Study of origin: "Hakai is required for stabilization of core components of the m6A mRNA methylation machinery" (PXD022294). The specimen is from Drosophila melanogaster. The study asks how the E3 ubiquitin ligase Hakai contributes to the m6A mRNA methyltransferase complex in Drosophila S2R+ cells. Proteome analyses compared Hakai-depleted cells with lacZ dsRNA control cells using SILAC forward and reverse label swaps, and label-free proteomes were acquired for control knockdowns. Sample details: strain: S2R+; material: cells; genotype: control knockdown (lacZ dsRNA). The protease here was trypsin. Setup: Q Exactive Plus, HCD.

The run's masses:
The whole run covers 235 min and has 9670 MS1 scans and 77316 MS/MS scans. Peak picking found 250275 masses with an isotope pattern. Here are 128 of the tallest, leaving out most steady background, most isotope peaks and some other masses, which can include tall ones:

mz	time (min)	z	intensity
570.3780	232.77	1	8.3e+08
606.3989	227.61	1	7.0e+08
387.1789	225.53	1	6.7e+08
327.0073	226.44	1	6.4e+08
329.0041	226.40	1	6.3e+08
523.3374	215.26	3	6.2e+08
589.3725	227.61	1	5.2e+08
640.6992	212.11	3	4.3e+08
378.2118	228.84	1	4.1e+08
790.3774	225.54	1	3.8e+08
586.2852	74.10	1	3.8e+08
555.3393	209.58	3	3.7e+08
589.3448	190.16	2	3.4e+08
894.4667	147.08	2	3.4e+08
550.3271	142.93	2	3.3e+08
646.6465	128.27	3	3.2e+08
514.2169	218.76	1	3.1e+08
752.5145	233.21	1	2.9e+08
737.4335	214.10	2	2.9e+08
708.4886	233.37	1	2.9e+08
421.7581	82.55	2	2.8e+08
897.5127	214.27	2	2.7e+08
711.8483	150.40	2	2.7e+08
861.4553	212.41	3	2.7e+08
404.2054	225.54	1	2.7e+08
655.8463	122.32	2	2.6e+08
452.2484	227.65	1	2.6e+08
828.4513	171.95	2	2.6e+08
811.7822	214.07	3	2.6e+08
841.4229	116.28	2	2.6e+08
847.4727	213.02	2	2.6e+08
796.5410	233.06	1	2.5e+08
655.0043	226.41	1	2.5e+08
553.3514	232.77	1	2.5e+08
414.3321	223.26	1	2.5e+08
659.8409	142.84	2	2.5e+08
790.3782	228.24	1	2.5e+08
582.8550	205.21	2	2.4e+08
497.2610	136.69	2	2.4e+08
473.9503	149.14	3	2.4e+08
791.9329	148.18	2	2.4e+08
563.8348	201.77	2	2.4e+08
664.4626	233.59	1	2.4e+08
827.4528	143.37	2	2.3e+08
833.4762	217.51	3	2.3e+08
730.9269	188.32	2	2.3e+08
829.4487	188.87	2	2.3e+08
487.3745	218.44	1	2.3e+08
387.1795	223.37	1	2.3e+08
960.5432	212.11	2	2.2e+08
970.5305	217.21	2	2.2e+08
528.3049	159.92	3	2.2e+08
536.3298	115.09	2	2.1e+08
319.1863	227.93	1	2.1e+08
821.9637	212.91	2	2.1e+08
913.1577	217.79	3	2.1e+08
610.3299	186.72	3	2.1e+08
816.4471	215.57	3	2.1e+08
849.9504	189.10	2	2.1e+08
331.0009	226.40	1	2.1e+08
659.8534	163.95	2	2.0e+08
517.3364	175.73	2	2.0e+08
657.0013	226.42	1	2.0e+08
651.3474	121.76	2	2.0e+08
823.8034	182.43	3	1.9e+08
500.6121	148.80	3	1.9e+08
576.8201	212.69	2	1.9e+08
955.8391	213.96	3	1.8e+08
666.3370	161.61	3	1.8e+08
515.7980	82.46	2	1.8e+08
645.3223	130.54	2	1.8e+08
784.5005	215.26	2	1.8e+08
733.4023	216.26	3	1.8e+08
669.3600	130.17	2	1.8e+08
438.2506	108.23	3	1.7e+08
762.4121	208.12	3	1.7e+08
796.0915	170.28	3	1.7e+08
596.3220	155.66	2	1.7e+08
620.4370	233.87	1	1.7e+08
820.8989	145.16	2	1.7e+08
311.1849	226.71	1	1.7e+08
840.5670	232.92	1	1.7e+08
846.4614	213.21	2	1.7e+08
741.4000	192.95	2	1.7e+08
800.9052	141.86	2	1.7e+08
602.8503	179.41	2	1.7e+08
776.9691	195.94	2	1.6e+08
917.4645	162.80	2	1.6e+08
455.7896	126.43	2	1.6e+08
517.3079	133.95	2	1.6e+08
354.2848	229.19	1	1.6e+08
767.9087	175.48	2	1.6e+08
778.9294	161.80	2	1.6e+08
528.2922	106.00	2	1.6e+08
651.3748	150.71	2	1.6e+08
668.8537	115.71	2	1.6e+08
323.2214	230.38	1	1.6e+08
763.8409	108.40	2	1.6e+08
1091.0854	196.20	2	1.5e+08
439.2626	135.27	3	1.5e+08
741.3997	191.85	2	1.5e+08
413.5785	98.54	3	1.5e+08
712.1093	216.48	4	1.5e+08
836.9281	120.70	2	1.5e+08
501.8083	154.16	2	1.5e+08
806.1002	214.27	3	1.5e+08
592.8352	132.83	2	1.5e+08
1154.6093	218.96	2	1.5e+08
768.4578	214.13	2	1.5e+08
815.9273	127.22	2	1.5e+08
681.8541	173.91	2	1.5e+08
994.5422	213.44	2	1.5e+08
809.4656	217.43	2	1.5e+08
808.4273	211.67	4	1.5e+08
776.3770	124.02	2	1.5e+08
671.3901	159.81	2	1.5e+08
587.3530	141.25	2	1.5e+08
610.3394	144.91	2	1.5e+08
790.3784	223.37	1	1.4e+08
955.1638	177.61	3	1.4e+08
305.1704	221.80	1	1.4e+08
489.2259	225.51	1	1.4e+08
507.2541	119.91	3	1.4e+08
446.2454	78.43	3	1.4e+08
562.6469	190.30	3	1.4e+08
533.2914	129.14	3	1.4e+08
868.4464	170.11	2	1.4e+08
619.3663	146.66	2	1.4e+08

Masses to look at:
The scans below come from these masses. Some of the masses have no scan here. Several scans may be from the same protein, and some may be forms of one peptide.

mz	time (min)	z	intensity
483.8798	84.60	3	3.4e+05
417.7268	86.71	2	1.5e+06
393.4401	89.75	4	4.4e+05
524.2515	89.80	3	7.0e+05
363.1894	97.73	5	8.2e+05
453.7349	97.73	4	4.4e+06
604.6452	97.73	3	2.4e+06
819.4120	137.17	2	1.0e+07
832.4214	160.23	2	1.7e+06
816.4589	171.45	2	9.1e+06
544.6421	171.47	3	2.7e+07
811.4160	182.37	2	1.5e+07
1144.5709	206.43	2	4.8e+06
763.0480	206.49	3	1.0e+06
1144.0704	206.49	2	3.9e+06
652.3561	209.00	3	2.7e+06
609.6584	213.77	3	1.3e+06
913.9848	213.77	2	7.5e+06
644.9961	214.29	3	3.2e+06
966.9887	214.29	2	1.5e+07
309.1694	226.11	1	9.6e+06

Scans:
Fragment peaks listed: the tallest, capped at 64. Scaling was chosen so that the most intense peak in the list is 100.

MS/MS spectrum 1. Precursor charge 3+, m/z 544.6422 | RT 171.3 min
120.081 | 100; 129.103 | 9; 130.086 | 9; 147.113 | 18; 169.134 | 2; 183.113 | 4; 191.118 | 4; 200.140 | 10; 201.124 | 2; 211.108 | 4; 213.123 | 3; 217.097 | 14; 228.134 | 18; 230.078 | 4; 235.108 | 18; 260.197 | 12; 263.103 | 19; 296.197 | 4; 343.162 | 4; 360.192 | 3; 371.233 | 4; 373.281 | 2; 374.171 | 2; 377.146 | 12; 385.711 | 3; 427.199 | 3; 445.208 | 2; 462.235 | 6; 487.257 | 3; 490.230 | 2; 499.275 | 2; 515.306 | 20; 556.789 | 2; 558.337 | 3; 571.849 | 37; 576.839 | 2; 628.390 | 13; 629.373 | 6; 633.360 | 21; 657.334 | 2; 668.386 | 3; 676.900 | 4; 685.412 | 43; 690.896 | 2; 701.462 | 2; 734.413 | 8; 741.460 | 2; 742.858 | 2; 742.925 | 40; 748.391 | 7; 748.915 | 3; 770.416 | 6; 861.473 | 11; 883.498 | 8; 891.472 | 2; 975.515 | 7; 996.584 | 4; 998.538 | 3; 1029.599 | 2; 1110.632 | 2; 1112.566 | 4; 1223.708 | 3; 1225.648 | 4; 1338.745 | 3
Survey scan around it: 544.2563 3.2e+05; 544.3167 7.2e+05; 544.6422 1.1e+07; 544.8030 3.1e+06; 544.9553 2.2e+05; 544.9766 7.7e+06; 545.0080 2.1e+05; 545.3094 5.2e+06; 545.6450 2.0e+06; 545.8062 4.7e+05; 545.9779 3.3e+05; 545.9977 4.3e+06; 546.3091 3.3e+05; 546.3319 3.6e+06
Ion assignments:
147.113 y1+ +K
260.197 y2+ +L
373.281 y3+ +L
701.462 y6+ +TIN
1029.599 y9+ +GRD
515.306 y9++
571.849 y10++ +I
628.390 y11++ +I
685.412 y12++ +N
742.925 y13++ +D
263.103 b2+ +FD
377.146 b3+ +N
490.230 b4+ +I
129.103 y1-H2O+
130.086 y1-NH3+
676.900 y12-NH3++
235.108 a2+
462.235 a4+
200.140 int. NI-CO
228.134 int. NI
230.078 int. DN
343.162 int. DNI
120.081 imm. F
Possible peptides:
1) FDNIIGRDTINLLK (99%)

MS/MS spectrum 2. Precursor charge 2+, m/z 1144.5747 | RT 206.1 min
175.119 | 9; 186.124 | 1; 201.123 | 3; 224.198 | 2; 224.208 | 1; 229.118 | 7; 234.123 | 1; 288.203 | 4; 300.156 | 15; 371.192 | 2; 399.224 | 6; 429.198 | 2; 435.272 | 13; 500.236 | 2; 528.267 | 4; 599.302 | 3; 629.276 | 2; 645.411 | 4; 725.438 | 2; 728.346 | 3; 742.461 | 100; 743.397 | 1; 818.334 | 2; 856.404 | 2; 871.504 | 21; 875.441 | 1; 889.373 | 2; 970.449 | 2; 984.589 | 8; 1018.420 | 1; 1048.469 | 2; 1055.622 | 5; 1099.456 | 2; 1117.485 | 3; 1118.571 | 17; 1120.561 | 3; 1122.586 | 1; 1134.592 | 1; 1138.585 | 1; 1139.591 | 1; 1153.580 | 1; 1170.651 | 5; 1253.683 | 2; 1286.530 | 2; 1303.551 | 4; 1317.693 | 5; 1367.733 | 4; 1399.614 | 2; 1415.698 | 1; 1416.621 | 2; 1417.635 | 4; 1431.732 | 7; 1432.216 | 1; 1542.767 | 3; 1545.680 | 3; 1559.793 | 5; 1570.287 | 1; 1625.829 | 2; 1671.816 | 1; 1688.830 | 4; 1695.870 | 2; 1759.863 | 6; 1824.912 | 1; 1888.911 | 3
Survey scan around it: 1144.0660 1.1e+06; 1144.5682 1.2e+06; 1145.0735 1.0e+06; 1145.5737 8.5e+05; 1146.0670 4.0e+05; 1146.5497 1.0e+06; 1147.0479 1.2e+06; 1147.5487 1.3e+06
Ion assignments:
175.119 y1+ +R
288.203 y2+ +L
435.272 y3+ +F
645.411 y5+ +PI
742.461 y6+ +P
871.504 y7+ +E
984.589 y8+ +I
1055.622 y9+ +A
1170.651 y10+ +D
1317.693 y11+ +M[Oxidation]
1431.732 y12+ +N
1559.793 y13+ +Q
1688.830 y14+ +E
1759.863 y15+ +A
1888.911 y16+ +E
229.118 b2+ +DL
300.156 b3+ +A
399.224 b4+ +V
528.267 b5+ +E
599.302 b6+ +A
728.346 b7+ +E
856.404 b8+ +Q
970.449 b9+ +N
1117.485 b10+ +M[Oxidation]
1303.551 b12+ +DA
1416.621 b13+ +I
1545.680 b14+ +E
725.438 y6-NH3+
1253.683 y11-CH4SO+
1367.733 y12-CH4SO+
1542.767 y13-NH3+
1671.816 y14-NH3+
1695.870 y15-CH4SO+
1824.912 y16-CH4SO+
1286.530 b12-NH3+
1399.614 b13-NH3+
201.123 a2+
371.192 int. AVEA
429.198 int. VEAE
1417.635 b13+ 13C
Possible peptides:
1) DLAVEAEQNM[Oxidation]DAIEPPIFLR isolated at M+1 (90%)

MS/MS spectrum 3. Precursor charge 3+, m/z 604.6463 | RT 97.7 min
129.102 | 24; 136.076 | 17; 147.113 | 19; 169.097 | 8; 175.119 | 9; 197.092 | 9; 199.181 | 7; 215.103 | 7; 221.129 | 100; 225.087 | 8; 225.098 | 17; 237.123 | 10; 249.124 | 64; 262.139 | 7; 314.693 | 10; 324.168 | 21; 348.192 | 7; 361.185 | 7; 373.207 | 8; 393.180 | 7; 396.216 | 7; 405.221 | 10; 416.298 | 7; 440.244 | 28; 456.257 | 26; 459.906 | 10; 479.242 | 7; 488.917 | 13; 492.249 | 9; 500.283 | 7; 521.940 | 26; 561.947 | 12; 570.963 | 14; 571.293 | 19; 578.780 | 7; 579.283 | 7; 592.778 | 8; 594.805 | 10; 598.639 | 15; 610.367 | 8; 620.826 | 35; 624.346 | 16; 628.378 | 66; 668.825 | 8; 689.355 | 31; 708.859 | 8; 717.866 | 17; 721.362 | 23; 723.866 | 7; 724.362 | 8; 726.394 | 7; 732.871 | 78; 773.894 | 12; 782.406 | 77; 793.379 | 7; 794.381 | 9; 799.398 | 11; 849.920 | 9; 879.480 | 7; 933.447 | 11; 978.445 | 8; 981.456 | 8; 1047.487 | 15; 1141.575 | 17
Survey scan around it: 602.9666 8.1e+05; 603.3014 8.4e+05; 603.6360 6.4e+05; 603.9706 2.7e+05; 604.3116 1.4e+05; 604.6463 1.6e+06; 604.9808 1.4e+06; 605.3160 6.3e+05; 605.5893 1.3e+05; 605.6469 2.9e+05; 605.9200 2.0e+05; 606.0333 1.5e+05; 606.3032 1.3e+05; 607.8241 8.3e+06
Ion assignments:
147.113 y1+ +K
416.298 y3+ +RL
628.378 y5+ +PD
314.693 y5++
879.480 y7+ +NH
440.244 y7++
1141.575 y9+ +FD
571.293 y9++
620.826 y10++ +V
689.355 y11++ +H
732.871 y12++ +S
488.917 y12+++
782.406 y13++ +V
521.940 y13+++
570.963 y14+++ +F
249.124 b2+ +TF
348.192 b3+ +V
933.447 b8+
1047.487 b9+ +N
592.778 b10++ +H
129.102 y1-H2O+
610.367 y5-H2O+
723.866 y12-H2O++
724.362 y12-NH3++
773.894 y13-NH3++
221.129 a2+
598.639 parent-H2O+++
225.098 int. SH
324.168 int. VSH
Possible peptides:
1) TFVSHVFDNHPDRLK (99%)

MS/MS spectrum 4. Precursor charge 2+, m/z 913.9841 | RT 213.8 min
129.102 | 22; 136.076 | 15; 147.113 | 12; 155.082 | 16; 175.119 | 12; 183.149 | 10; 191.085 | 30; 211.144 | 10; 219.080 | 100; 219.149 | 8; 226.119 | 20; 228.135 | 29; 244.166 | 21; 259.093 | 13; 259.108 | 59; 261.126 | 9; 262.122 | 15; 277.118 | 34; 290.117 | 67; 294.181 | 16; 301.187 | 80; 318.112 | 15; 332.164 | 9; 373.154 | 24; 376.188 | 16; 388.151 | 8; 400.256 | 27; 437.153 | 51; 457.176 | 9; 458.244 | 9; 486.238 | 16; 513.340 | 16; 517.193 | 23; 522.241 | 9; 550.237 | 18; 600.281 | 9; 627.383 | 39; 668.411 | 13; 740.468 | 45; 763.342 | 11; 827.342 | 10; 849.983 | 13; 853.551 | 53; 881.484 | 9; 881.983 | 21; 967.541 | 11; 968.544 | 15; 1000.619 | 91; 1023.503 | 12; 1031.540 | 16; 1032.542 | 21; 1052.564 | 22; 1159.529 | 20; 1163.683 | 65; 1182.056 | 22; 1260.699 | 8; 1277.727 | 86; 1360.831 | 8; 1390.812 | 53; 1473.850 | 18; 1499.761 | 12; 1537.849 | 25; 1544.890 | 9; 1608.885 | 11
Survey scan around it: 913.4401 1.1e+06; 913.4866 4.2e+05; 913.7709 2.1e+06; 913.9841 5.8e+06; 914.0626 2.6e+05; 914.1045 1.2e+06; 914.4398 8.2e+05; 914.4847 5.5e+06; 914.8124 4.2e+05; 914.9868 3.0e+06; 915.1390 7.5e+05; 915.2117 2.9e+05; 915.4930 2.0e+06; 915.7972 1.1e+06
Ion assignments:
147.113 y1+ +K
244.166 y2+ +P
301.187 y3+ +G
400.256 y4+ +V
513.340 y5+ +L
627.383 y6+ +N
740.468 y7+ +L
853.551 y8+ +L
1000.619 y9+ +F
1163.683 y10+ +Y
1277.727 y11+ +N
1390.812 y12+ +L
1537.849 y13+ +M[Oxidation]
1608.885 y14+ +A
219.080 b2+ +M[Oxidation]A
290.117 b3+ +A
437.153 b4+ +M[Oxidation]
550.237 b5+ +L
827.342 b7+ +NY
129.102 y1-H2O+
1260.699 y11-NH3+
1473.850 y13-CH4SO+
1544.890 y14-CH4SO+
155.082 b2-CH4SO+
226.119 b3-CH4SO+
373.154 b4-CH4SO+
486.238 b5-CH4SO+
600.281 b6-CH4SO+
763.342 b7-CH4SO+
1023.503 b9-CH4SO+
191.085 a2+
262.122 a3+
522.241 a5+
881.983 parent-CH4SO++
228.135 int. LN
261.126 int. M[Oxidation]L
332.164 int. AM[Oxidation]L
136.076 imm. Y
Possible peptides:
1) M[Oxidation]AAM[Oxidation]LNYFLLNLVGPK (99%)

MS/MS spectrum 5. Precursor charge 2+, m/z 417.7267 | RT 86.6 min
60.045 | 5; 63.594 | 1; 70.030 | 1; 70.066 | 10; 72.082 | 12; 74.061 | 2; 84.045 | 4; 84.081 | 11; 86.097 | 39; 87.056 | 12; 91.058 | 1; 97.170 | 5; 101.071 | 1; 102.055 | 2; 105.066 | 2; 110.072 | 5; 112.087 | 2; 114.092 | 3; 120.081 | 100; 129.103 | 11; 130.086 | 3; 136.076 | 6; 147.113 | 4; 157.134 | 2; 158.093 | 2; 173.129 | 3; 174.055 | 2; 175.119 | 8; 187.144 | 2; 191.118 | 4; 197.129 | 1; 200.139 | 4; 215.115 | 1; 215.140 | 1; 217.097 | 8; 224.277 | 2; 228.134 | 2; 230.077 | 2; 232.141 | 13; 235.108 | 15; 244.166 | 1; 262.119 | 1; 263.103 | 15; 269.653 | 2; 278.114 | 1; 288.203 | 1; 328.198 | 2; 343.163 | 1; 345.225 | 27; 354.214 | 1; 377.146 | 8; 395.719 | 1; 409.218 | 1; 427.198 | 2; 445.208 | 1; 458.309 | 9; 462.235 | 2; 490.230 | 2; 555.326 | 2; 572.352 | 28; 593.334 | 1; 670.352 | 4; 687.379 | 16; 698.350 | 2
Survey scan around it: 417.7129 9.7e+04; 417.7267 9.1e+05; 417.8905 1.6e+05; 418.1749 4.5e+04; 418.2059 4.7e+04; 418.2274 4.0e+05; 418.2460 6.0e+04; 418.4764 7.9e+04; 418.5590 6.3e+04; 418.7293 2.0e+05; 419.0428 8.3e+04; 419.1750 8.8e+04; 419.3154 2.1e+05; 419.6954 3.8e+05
Against scan 1, the neutral mass is about 797.47 Da lighter. The peaks in common include that scan's b2+, b3+ and b4+.
Ion assignments:
175.119 y1+ +R
232.141 y2+ +G
345.225 y3+ +I
458.309 y4+ +I
572.352 y5+ +N
687.379 y6+ +D
263.103 b2+ +FD
377.146 b3+ +N
490.230 b4+ +I
158.093 y1-NH3+
215.115 y2-NH3+
328.198 y3-NH3+
555.326 y5-NH3+
670.352 y6-NH3+
235.108 a2+
462.235 a4+
409.218 parent-NH3++
200.139 int. NI-CO
228.134 int. NI
230.077 int. DN
343.163 int. DNI
86.097 imm. L/I
87.056 imm. N
112.087 imm. R-NH3
120.081 imm. F
Possible peptides:
1) FDNIIGR (99%)

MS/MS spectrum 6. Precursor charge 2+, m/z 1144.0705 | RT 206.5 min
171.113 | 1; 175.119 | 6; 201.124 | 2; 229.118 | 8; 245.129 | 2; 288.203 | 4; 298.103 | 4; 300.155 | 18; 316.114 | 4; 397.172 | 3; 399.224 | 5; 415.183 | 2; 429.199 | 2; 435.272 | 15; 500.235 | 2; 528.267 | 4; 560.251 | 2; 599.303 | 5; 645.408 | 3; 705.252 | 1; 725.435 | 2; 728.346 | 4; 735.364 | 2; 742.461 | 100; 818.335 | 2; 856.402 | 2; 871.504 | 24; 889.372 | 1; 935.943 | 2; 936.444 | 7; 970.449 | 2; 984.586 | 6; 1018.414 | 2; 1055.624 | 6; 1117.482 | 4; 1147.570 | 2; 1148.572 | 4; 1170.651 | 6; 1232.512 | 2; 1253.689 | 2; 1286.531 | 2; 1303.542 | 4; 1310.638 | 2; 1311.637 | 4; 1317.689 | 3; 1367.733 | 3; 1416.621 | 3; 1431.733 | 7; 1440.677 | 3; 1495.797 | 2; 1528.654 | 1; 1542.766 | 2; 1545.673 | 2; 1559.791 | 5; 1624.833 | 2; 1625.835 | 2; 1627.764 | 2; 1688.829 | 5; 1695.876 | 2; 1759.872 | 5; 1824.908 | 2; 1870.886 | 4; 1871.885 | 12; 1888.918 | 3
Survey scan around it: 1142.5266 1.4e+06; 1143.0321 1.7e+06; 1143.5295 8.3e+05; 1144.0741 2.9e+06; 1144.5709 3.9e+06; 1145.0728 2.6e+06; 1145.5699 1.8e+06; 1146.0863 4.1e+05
Ion assignments:
175.119 y1+ +R
288.203 y2+ +L
435.272 y3+ +F
645.408 y5+ +PI
742.461 y6+ +P
871.504 y7+ +E
984.586 y8+ +I
1055.624 y9+ +A
1170.651 y10+ +D
1317.689 y11+ +M[Oxidation]
1431.733 y12+ +N
1559.791 y13+ +Q
1688.829 y14+ +E
1759.872 y15+ +A
1888.918 y16+ +E
229.118 b2+ +DL
300.155 b3+ +A
399.224 b4+ +V
528.267 b5+ +E
599.303 b6+ +A
728.346 b7+ +E
856.402 b8+ +Q
970.449 b9+ +N
1117.482 b10+ +M[Oxidation]
1232.512 b11+ +D
1303.542 b12+ +A
1416.621 b13+ +I
1545.673 b14+ +E
725.435 y6-NH3+
1253.689 y11-CH4SO+
1367.733 y12-CH4SO+
1495.797 y13-CH4SO+
1542.766 y13-NH3+
1624.833 y14-CH4SO+
1695.876 y15-CH4SO+
1824.908 y16-CH4SO+
1870.886 y16-H2O+
1871.885 y16-NH3+
936.444 y16-NH3++
1286.531 b12-NH3+
1528.654 b14-NH3+
201.124 a2+
171.113 int. AV
429.199 int. VEAE
1625.835 y14-CH4SO+ 13C
Possible peptides:
1) DLAVEAEQNM[Oxidation]DAIEPPIFLR (99%)

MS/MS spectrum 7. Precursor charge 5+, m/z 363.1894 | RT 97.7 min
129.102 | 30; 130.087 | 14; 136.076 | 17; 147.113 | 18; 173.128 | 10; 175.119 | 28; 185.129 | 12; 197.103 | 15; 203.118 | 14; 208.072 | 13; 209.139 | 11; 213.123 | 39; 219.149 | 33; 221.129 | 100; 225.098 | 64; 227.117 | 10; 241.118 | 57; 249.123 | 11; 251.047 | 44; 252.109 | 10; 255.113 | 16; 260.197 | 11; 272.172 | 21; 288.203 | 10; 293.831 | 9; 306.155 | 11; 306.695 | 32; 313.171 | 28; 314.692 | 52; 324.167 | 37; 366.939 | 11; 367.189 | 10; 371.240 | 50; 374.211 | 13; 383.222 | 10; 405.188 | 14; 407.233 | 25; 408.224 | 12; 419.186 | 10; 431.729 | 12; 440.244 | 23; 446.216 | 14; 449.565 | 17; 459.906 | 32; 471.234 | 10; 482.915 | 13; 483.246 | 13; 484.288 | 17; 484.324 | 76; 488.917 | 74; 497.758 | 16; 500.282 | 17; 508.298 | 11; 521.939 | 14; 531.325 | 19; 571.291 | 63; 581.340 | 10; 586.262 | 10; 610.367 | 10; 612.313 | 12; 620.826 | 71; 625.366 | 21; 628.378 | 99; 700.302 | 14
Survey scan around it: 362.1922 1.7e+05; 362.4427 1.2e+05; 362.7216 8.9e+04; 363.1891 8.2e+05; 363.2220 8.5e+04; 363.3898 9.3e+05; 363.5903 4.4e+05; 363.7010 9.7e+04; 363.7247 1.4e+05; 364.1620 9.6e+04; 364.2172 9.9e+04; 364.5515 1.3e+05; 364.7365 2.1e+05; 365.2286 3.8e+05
Same neutral mass as scan 3, in a different charge state and at about the same time. Shared peaks include scan 3's y1+, y5+, y5++, y7++, y9++, y10++, y12+++ and y13+++.
Ion assignments:
147.113 y1+ +K
260.197 y2+ +L
531.325 y4+ +DR
628.378 y5+ +P
314.692 y5++
383.222 y6++ +H
440.244 y7++ +N
293.831 y7+++
497.758 y8++ +D
571.291 y9++ +F
620.826 y10++ +V
459.906 y11+++ +H
488.917 y12+++ +S
521.939 y13+++ +V
249.123 b2+ +TF
129.102 y1-H2O+
130.087 y1-NH3+
610.367 y5-H2O+
431.729 y7-NH3++
612.313 y10-NH3++
221.129 a2+
197.103 int. SH-CO
225.098 int. SH
252.109 int. NH
306.155 int. VSH-H2O
324.167 int. VSH
471.234 int. FVSH
Possible peptides:
1) TFVSHVFDNHPDRLK (99%)

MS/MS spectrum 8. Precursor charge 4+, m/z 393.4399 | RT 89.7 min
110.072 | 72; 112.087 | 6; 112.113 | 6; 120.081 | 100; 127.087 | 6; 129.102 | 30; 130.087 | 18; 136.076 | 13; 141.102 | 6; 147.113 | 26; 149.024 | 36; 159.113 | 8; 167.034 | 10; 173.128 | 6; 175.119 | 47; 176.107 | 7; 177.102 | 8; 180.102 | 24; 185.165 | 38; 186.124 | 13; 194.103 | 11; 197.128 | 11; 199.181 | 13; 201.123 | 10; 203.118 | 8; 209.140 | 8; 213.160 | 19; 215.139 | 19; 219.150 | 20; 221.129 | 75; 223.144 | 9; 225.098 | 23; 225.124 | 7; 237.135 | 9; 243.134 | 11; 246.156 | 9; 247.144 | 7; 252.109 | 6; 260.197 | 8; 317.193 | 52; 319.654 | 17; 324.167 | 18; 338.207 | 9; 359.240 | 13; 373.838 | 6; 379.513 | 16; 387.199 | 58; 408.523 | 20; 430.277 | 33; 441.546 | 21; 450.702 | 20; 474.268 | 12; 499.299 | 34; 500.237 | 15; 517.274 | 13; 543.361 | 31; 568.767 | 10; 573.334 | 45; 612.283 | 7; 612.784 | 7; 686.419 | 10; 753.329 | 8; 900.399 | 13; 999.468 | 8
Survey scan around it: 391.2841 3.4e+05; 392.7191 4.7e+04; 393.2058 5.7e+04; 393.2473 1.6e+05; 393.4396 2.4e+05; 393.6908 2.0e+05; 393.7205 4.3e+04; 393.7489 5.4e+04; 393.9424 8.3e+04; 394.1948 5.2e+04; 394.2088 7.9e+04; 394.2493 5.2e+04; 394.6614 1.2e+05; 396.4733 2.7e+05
Compared with scan 7, the neutral mass is about 241.18 Da lighter. Shifted by that mass, divided by the ion's charge: that scan's y5+ to 387.199 (y3+ here), y5++ to 194.103 (y3++ here), y7++ to 319.654 (y5++ here), y9++ to 450.702 (y7++ here), y10++ to 500.237 (y8++ here).
Ion assignments:
175.119 y1+ +R
387.199 y3+ +PD
194.103 y3++
319.654 y5++ +NH
753.329 y6+ +D
900.399 y7+ +F
450.702 y7++
999.468 y8+ +V
500.237 y8++
568.767 y9++ +H
379.513 y9+++
612.283 y10++ +S
408.523 y10+++
441.546 y11+++ +V
221.129 a2+
209.140 int. HV-CO
219.150 int. FV-CO
225.098 int. SH
237.135 int. HV
247.144 int. FV
252.109 int. NH
324.167 int. VSH
110.072 imm. H
112.087 imm. R-NH3
120.081 imm. F
612.784 y10++ 13C
Possible peptides:
1) TFVSHVFDNHPDR (99%)

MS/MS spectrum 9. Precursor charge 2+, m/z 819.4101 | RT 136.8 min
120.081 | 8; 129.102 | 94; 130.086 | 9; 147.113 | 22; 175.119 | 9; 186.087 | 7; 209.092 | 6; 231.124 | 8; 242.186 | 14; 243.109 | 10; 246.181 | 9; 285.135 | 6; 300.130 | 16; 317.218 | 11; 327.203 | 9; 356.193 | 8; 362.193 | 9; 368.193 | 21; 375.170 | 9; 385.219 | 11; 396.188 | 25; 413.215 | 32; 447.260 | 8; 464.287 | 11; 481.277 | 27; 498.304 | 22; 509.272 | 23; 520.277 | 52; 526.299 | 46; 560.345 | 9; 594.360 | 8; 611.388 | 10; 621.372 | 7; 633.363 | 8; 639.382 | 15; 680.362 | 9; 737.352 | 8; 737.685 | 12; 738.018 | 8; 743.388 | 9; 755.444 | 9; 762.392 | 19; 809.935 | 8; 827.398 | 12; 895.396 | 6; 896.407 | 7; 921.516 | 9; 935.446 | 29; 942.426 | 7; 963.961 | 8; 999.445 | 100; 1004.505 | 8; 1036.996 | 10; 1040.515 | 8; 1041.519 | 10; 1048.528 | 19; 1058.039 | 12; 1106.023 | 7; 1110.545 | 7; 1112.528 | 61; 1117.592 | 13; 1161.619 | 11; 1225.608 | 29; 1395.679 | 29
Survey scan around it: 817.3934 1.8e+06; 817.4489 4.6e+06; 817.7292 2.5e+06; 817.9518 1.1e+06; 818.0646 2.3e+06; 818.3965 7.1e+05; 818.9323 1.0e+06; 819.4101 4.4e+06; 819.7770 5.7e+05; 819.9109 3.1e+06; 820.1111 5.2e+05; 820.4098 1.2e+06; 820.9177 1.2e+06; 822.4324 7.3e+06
Ion assignments:
147.113 y1+ +K
246.181 y2+ +V
317.218 y3+ +A
464.287 y4+ +F
680.362 y6+ +SE
827.398 y7+ +M[Oxidation]
942.426 y8+ +D
999.445 y9+ +G
1112.528 y10+ +I
1225.608 y11+ +L
413.215 b5+
526.299 b6+ +L
639.382 b7+ +I
129.102 y1-H2O+
130.086 y1-NH3+
447.260 y4-NH3+
935.446 y9-CH4SO+
1048.528 y10-CH4SO+
1161.619 y11-CH4SO+
396.188 b5-NH3+
509.272 b6-NH3+
621.372 b7-H2O+
1110.545 b12-CH4SO+
385.219 a5+
498.304 a6+
611.388 a7+
186.087 int. GQ
243.109 int. GGQ
300.130 int. GGGQ
356.193 int. GGQL
120.081 imm. F
Possible peptides:
1) IGGGQLIGDM[Oxidation]SEFAVK (99%)

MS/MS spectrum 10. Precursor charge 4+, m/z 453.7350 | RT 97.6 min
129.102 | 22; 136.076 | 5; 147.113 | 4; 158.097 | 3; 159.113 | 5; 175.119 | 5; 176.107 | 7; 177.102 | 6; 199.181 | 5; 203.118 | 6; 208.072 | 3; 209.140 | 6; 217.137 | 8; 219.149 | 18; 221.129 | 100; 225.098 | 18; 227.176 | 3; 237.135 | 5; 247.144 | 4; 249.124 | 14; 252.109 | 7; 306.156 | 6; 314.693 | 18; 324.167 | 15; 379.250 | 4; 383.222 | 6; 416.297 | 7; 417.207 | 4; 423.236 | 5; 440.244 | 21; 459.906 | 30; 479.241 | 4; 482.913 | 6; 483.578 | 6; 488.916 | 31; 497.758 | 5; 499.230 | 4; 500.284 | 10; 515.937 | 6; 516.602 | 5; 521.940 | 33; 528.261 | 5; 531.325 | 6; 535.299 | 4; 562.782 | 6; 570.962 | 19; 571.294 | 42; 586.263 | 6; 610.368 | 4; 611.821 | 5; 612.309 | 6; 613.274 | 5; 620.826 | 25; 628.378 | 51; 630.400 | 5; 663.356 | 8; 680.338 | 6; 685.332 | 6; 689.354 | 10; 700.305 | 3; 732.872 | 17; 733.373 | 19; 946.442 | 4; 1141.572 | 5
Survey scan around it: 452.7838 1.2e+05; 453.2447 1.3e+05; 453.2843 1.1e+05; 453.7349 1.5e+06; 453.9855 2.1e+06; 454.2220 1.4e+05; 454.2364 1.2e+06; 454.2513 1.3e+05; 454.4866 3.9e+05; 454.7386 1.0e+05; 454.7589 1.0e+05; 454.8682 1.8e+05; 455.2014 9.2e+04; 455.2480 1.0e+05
Same neutral mass as scan 7, at another charge and at about the same time. The peaks in common include scan 7's y6++, y7++, y8++, y9++, y10++, y11+++, y12+++ and y13+++.
Ion assignments:
147.113 y1+ +K
416.297 y3+ +RL
531.325 y4+ +D
628.378 y5+ +P
314.693 y5++
383.222 y6++ +H
440.244 y7++ +N
497.758 y8++ +D
1141.572 y9+ +F
571.294 y9++
620.826 y10++ +V
689.354 y11++ +H
459.906 y11+++
732.872 y12++ +S
488.916 y12+++
521.940 y13+++ +V
570.962 y14+++ +F
249.124 b2+ +TF
129.102 y1-H2O+
610.368 y5-H2O+
562.782 y9-NH3++
611.821 y10-H2O++
612.309 y10-NH3++
221.129 a2+
209.140 int. HV-CO
219.149 int. FV-CO
225.098 int. SH
237.135 int. HV
247.144 int. FV
252.109 int. NH
306.156 int. VSH-H2O
324.167 int. VSH
423.236 int. VSHV
499.230 int. HVFD
733.373 y12++ 13C
Possible peptides:
1) TFVSHVFDNHPDRLK (99%)

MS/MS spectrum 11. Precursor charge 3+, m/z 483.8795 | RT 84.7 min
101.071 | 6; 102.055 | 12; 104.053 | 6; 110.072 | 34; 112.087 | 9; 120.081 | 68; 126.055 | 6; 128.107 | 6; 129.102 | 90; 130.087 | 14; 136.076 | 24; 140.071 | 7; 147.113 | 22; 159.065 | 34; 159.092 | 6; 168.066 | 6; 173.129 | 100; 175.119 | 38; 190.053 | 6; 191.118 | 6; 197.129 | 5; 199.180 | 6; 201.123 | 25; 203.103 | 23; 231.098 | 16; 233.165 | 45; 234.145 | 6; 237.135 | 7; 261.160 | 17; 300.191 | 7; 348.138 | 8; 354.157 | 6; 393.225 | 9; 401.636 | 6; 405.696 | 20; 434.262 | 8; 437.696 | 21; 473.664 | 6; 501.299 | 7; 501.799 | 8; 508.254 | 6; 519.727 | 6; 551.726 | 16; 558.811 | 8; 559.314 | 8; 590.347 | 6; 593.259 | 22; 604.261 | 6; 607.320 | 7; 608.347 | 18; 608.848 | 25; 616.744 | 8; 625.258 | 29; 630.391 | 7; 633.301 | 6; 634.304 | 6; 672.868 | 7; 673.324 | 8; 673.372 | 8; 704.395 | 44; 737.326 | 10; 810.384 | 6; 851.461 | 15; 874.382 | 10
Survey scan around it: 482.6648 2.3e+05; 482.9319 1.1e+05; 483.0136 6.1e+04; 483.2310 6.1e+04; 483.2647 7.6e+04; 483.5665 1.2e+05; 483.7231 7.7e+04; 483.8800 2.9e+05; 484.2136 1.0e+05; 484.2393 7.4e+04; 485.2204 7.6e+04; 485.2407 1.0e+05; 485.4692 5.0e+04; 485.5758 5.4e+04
Ion assignments:
175.119 y1+ +R
737.326 y6+
874.382 y7+ +H
437.696 y7++
551.726 y8++ +C[Nethylmaleimide]
625.258 y9++ +F
201.123 b2+ +SI
673.324 y6-CH4SO+
810.384 y7-CH4SO+
405.696 y7-CH4SO++
519.727 y8-CH4SO++
593.259 y9-CH4SO++
616.744 y9-NH3++
173.129 a2+
104.053 imm. M
110.072 imm. H
112.087 imm. R-NH3
120.081 imm. F
Possible peptides:
1) SIFC[Nethylmaleimide]HNSM[Oxidation]VDR (99%)

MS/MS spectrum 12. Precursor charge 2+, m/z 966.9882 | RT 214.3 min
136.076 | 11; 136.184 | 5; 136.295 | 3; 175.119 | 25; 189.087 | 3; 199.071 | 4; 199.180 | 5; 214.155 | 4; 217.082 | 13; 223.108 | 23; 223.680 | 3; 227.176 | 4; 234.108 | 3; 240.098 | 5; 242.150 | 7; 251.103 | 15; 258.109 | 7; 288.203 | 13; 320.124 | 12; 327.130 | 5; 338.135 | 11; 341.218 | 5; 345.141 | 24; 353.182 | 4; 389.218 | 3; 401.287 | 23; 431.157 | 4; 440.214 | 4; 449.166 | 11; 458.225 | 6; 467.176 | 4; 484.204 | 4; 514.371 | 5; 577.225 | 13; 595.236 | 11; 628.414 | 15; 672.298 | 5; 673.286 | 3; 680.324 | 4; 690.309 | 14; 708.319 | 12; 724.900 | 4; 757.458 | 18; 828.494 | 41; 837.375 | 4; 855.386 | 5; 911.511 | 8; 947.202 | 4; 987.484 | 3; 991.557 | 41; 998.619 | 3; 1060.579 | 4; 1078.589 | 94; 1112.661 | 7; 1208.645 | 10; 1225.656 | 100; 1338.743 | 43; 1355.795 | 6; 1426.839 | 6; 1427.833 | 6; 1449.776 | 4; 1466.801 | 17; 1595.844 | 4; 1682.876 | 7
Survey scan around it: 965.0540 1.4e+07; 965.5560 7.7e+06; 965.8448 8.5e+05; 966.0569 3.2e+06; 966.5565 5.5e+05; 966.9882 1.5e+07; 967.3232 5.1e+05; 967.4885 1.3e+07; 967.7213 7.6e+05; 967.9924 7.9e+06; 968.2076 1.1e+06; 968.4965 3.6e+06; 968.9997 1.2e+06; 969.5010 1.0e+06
Ion assignments:
175.119 y1+ +R
288.203 y2+ +I
401.287 y3+ +L
514.371 y4+ +I
628.414 y5+ +N
757.458 y6+ +E
828.494 y7+ +A
991.557 y8+ +Y
1078.589 y9+ +S
1225.656 y10+ +F
1338.743 y11+ +L
1466.801 y12+ +Q
1595.844 y13+ +E
1682.876 y14+ +S
251.103 b2+ +SY
338.135 b3+ +S
467.176 b4+ +E
595.236 b5+ +Q
708.319 b6+ +L
855.386 b7+ +F
1060.579 y9-H2O+
1449.776 y12-NH3+
724.900 y12-H2O++
320.124 b3-H2O+
449.166 b4-H2O+
577.225 b5-H2O+
690.309 b6-H2O+
837.375 b7-H2O+
223.108 a2+
680.324 a6+
189.087 int. SE-CO
199.071 int. SE-H2O
199.180 int. IL-CO
214.155 int. QL-CO
217.082 int. SE
227.176 int. IL
240.098 int. EQ-H2O
242.150 int. QL
258.109 int. EQ
327.130 int. SEQ-H2O
341.218 int. NIL
345.141 int. SEQ
389.218 int. QLF
458.225 int. SEQL
136.076 imm. Y
Possible peptides:
1) SYSEQLFSYAENILIR (99%)

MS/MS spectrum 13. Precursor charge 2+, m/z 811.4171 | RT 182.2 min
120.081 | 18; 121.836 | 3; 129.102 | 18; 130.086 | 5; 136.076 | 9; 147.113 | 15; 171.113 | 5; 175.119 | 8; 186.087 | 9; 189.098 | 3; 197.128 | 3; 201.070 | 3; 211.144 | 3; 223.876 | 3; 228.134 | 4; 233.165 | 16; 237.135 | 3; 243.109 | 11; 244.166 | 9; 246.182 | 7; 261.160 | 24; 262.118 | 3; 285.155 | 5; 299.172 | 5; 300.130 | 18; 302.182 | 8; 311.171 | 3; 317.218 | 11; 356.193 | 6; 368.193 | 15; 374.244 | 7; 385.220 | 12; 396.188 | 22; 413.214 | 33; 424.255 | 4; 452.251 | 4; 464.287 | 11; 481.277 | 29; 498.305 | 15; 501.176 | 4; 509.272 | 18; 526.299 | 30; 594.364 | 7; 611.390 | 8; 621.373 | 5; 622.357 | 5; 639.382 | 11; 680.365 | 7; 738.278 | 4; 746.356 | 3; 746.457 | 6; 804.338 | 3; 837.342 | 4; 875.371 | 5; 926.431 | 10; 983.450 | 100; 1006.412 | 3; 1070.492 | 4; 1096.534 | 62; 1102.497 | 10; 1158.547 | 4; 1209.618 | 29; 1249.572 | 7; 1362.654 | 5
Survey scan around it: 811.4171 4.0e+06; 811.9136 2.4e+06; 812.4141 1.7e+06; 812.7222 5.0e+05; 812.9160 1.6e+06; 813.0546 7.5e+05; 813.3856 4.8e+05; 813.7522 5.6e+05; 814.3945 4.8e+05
Against scan 9, the neutral mass is about 15.99 Da lighter. Shared peaks include scan 9's b5+, b6+, b7+, y1+, y2+, y3+, y4+ and y6+. Shifted by that mass: scan 9's y8+ to 926.431, y9+ to 983.450, y10+ to 1096.534, y11+ to 1209.618.
Ion assignments:
147.113 y1+ +K
246.182 y2+ +V
317.218 y3+ +A
464.287 y4+ +F
680.365 y6+ +SE
926.431 y8+ +DM
983.450 y9+ +G
1096.534 y10+ +I
1209.618 y11+ +L
171.113 b2+ +IG
228.134 b3+ +G
285.155 b4+ +G
413.214 b5+ +Q
526.299 b6+ +L
639.382 b7+ +I
1158.547 b12+
129.102 y1-H2O+
130.086 y1-NH3+
746.356 y15-NH3++
396.188 b5-NH3+
509.272 b6-NH3+
621.373 b7-H2O+
622.357 b7-NH3+
385.220 a5+
498.305 a6+
611.390 a7+
186.087 int. GQ
243.109 int. GGQ
299.172 int. GQL
300.130 int. GGGQ
356.193 int. GGQL
120.081 imm. F
Possible peptides:
1) IGGGQLIGDMSEFAVK (99%)

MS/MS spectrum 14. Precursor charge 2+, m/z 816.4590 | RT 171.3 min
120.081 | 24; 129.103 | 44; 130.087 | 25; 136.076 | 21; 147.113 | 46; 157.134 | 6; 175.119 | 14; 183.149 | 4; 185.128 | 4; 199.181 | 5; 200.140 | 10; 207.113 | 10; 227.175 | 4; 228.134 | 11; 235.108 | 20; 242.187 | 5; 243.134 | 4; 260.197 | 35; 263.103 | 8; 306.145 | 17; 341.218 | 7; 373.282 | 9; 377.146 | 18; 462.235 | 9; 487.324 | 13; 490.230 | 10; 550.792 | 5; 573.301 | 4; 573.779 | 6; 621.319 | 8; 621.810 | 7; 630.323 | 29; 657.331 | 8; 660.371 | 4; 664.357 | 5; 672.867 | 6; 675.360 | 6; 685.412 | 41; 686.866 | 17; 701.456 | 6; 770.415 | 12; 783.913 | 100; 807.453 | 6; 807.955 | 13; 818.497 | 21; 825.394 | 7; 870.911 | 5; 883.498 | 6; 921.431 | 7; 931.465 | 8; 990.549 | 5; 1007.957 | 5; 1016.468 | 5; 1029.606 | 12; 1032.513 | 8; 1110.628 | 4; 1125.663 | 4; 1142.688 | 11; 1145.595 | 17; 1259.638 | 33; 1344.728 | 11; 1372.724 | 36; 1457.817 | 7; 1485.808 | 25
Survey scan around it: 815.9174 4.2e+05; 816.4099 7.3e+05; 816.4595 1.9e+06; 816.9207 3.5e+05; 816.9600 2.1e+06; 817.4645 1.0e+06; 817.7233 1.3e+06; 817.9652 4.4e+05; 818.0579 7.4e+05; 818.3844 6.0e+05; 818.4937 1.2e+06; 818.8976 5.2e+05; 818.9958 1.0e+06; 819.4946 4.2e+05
Same neutral mass as scan 1, at another charge and at about the same time. Recurring here: that scan's b3+, b4+, y1+, y2+, y3+, y6+, y9+ and y12++.
Ion assignments:
147.113 y1+ +K
260.197 y2+ +L
373.282 y3+ +L
487.324 y4+ +N
701.456 y6+ +TI
1029.606 y9+ +GRD
1142.688 y10+ +I
685.412 y12++ +NI
263.103 b2+ +FD
377.146 b3+ +N
490.230 b4+ +I
931.465 b8+
1032.513 b9+ +T
1145.595 b10+ +I
573.301 b10++
1259.638 b11+ +N
630.323 b11++
1372.724 b12+ +L
686.866 b12++
1485.808 b13+ +L
129.103 y1-H2O+
130.087 y1-NH3+
242.187 y2-H2O+
1125.663 y10-NH3+
621.319 b11-H2O++
621.810 b11-NH3++
235.108 a2+
462.235 a4+
1344.728 a12+
1457.817 a13+
807.453 parent-H2O++
807.955 parent-NH3++
199.181 int. II-CO
200.140 int. NI-CO
227.175 int. II
228.134 int. NI
341.218 int. NII
120.081 imm. F
Possible peptides:
1) FDNIIGRDTINLLK (99%)

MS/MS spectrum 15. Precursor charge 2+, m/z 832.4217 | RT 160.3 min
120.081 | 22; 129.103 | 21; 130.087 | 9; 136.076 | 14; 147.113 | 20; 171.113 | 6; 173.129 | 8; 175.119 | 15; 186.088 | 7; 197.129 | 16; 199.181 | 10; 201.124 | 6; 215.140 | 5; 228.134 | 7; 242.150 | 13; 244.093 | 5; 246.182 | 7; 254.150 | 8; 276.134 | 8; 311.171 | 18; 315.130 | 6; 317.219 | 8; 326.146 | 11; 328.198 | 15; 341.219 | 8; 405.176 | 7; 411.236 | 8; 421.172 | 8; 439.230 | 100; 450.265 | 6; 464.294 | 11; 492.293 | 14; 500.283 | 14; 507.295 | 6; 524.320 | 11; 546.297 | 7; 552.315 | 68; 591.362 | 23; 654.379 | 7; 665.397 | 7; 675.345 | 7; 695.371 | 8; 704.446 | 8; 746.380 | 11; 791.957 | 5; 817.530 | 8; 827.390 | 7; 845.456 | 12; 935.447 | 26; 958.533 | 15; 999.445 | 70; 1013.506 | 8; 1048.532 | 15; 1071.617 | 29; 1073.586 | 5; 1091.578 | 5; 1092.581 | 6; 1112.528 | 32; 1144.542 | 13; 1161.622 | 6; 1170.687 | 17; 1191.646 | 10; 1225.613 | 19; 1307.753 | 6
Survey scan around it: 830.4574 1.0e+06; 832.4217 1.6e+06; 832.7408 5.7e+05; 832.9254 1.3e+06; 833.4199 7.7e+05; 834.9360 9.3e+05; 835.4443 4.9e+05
Against scan 9, the neutral mass is about 26.02 Da heavier. The peaks in common include that scan's y1+, y2+, y3+, y7+, y9+, y10+ and y11+. Shifted by that mass: scan 9's b5+ to 439.230, b6+ to 552.315, b7+ to 665.397.
Ion assignments:
147.113 y1+ +K
246.182 y2+ +V
317.219 y3+ +A
827.390 y7+
999.445 y9+ +GD
1112.528 y10+ +I
1225.613 y11+ +L
197.129 b2+ +[Delta:H(2)C(2)]-IG
254.150 b3+ +G
311.171 b4+ +G
439.230 b5+ +Q
552.315 b6+ +L
665.397 b7+ +I
129.103 y1-H2O+
130.087 y1-NH3+
935.447 y9-CH4SO+
1048.532 y10-CH4SO+
1161.622 y11-CH4SO+
411.236 a5+
524.320 a6+
171.113 int. IG
186.088 int. GQ
242.150 int. QL
120.081 imm. F
Possible peptides:
1) [Delta:H(2)C(2)]-IGGGQLIGDM[Oxidation]SEFAVK (90%)

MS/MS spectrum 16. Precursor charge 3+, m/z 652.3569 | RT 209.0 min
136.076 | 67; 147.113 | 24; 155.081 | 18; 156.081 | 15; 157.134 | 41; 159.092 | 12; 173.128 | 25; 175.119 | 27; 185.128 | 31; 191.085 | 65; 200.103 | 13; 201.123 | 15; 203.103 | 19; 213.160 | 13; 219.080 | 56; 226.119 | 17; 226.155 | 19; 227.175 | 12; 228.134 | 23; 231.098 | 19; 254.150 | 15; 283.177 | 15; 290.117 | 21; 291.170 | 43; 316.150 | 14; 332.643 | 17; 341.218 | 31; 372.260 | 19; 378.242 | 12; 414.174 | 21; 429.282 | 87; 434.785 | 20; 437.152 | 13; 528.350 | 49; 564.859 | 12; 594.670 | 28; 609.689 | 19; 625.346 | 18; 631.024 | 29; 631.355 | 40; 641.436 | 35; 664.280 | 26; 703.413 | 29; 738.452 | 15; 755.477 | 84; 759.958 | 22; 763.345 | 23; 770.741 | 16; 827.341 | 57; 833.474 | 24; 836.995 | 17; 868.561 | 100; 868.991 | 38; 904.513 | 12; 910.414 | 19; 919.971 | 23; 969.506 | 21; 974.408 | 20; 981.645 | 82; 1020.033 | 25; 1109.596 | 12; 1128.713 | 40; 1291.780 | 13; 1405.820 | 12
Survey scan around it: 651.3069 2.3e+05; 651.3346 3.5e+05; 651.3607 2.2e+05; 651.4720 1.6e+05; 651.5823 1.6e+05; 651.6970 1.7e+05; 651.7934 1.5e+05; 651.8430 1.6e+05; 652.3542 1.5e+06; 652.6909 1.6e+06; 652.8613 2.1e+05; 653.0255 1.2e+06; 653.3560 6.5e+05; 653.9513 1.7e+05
Relative to scan 4, this peptide measures about 128.10 Da heavier. Recurring here: that scan's b2+, b3+, b4+, b7+ and y1+. Moved by the same mass: scan 4's y2+ to 372.260 (y3+ here), y3+ to 429.282 (y4+ here), y4+ to 528.350 (y5+ here), y5+ to 641.436 (y6+ here), y6+ to 755.477 (y7+ here).
Ion assignments:
147.113 y1+ +K
372.260 y3+ +PK
429.282 y4+ +G
528.350 y5+ +V
641.436 y6+ +L
755.477 y7+ +N
378.242 y7++
868.561 y8+ +L
434.785 y8++
981.645 y9+ +L
1128.713 y10+ +F
564.859 y10++
1291.780 y11+ +Y
1405.820 y12+ +N
703.413 y12++
759.958 y13++ +L
833.474 y14++ +M[Oxidation]
868.991 y15++ +A
904.513 y16++ +A
219.080 b2+ +M[Oxidation]A
290.117 b3+ +A
437.152 b4+ +M[Oxidation]
664.280 b6+ +LN
827.341 b7+ +Y
974.408 b8+ +F
738.452 y7-NH3+
836.995 y15-CH4SO++
155.081 b2-CH4SO+
226.119 b3-CH4SO+
763.345 b7-CH4SO+
910.414 b8-CH4SO+
191.085 a2+
631.024 parent-CH4SO+++
213.160 int. LV
226.155 int. PK
227.175 int. LL
228.134 int. LN
254.150 int. VGP
283.177 int. GPK
341.218 int. LLN
136.076 imm. Y
631.355 parent-CH4SO+++ 13C
Possible peptides:
1) M[Oxidation]AAM[Oxidation]LNYFLLNLVGPKK (99%)

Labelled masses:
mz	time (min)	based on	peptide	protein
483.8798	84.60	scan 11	SIFC[Nethylmaleimide]HNSM[Oxidation]VDR	Ube4A
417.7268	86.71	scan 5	FDNIIGR	Ube4A
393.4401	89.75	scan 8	TFVSHVFDNHPDR	Ube4A
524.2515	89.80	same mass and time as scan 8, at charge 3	TFVSHVFDNHPDR	Ube4A
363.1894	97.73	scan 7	TFVSHVFDNHPDRLK	Ube4A
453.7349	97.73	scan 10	TFVSHVFDNHPDRLK	Ube4A
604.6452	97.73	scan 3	TFVSHVFDNHPDRLK	Ube4A
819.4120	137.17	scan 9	IGGGQLIGDM[Oxidation]SEFAVK	Ube4A
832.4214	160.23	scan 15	[Delta:H(2)C(2)]-IGGGQLIGDM[Oxidation]SEFAVK	Ube4A
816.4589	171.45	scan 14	FDNIIGRDTINLLK	Ube4A
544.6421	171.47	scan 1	FDNIIGRDTINLLK	Ube4A
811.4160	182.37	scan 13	IGGGQLIGDMSEFAVK	Ube4A
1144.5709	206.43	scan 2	DLAVEAEQNM[Oxidation]DAIEPPIFLR isolated at M+1	Ube4A
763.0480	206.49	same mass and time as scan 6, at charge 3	DLAVEAEQNM[Oxidation]DAIEPPIFLR	Ube4A
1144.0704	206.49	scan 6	DLAVEAEQNM[Oxidation]DAIEPPIFLR	Ube4A
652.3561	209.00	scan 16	M[Oxidation]AAM[Oxidation]LNYFLLNLVGPKK	Ube4A
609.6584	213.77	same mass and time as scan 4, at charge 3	M[Oxidation]AAM[Oxidation]LNYFLLNLVGPK	Ube4A
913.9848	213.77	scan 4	M[Oxidation]AAM[Oxidation]LNYFLLNLVGPK	Ube4A
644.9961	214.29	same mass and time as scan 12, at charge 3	SYSEQLFSYAENILIR	Ube4A
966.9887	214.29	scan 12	SYSEQLFSYAENILIR	Ube4A
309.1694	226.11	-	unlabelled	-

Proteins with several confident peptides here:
- Scans 1, 2, 3, 4, 5, 6, 7, 8, 9, 10, 11, 12, 13, 14, 15 and 16: 10 peptides of Ubiquitin conjugation factor E4 A (Ube4A, Q9U4F8). These scans cover residues 631-645, 695-714, 773-786, 794-821 and 866-897 of its 993 residues.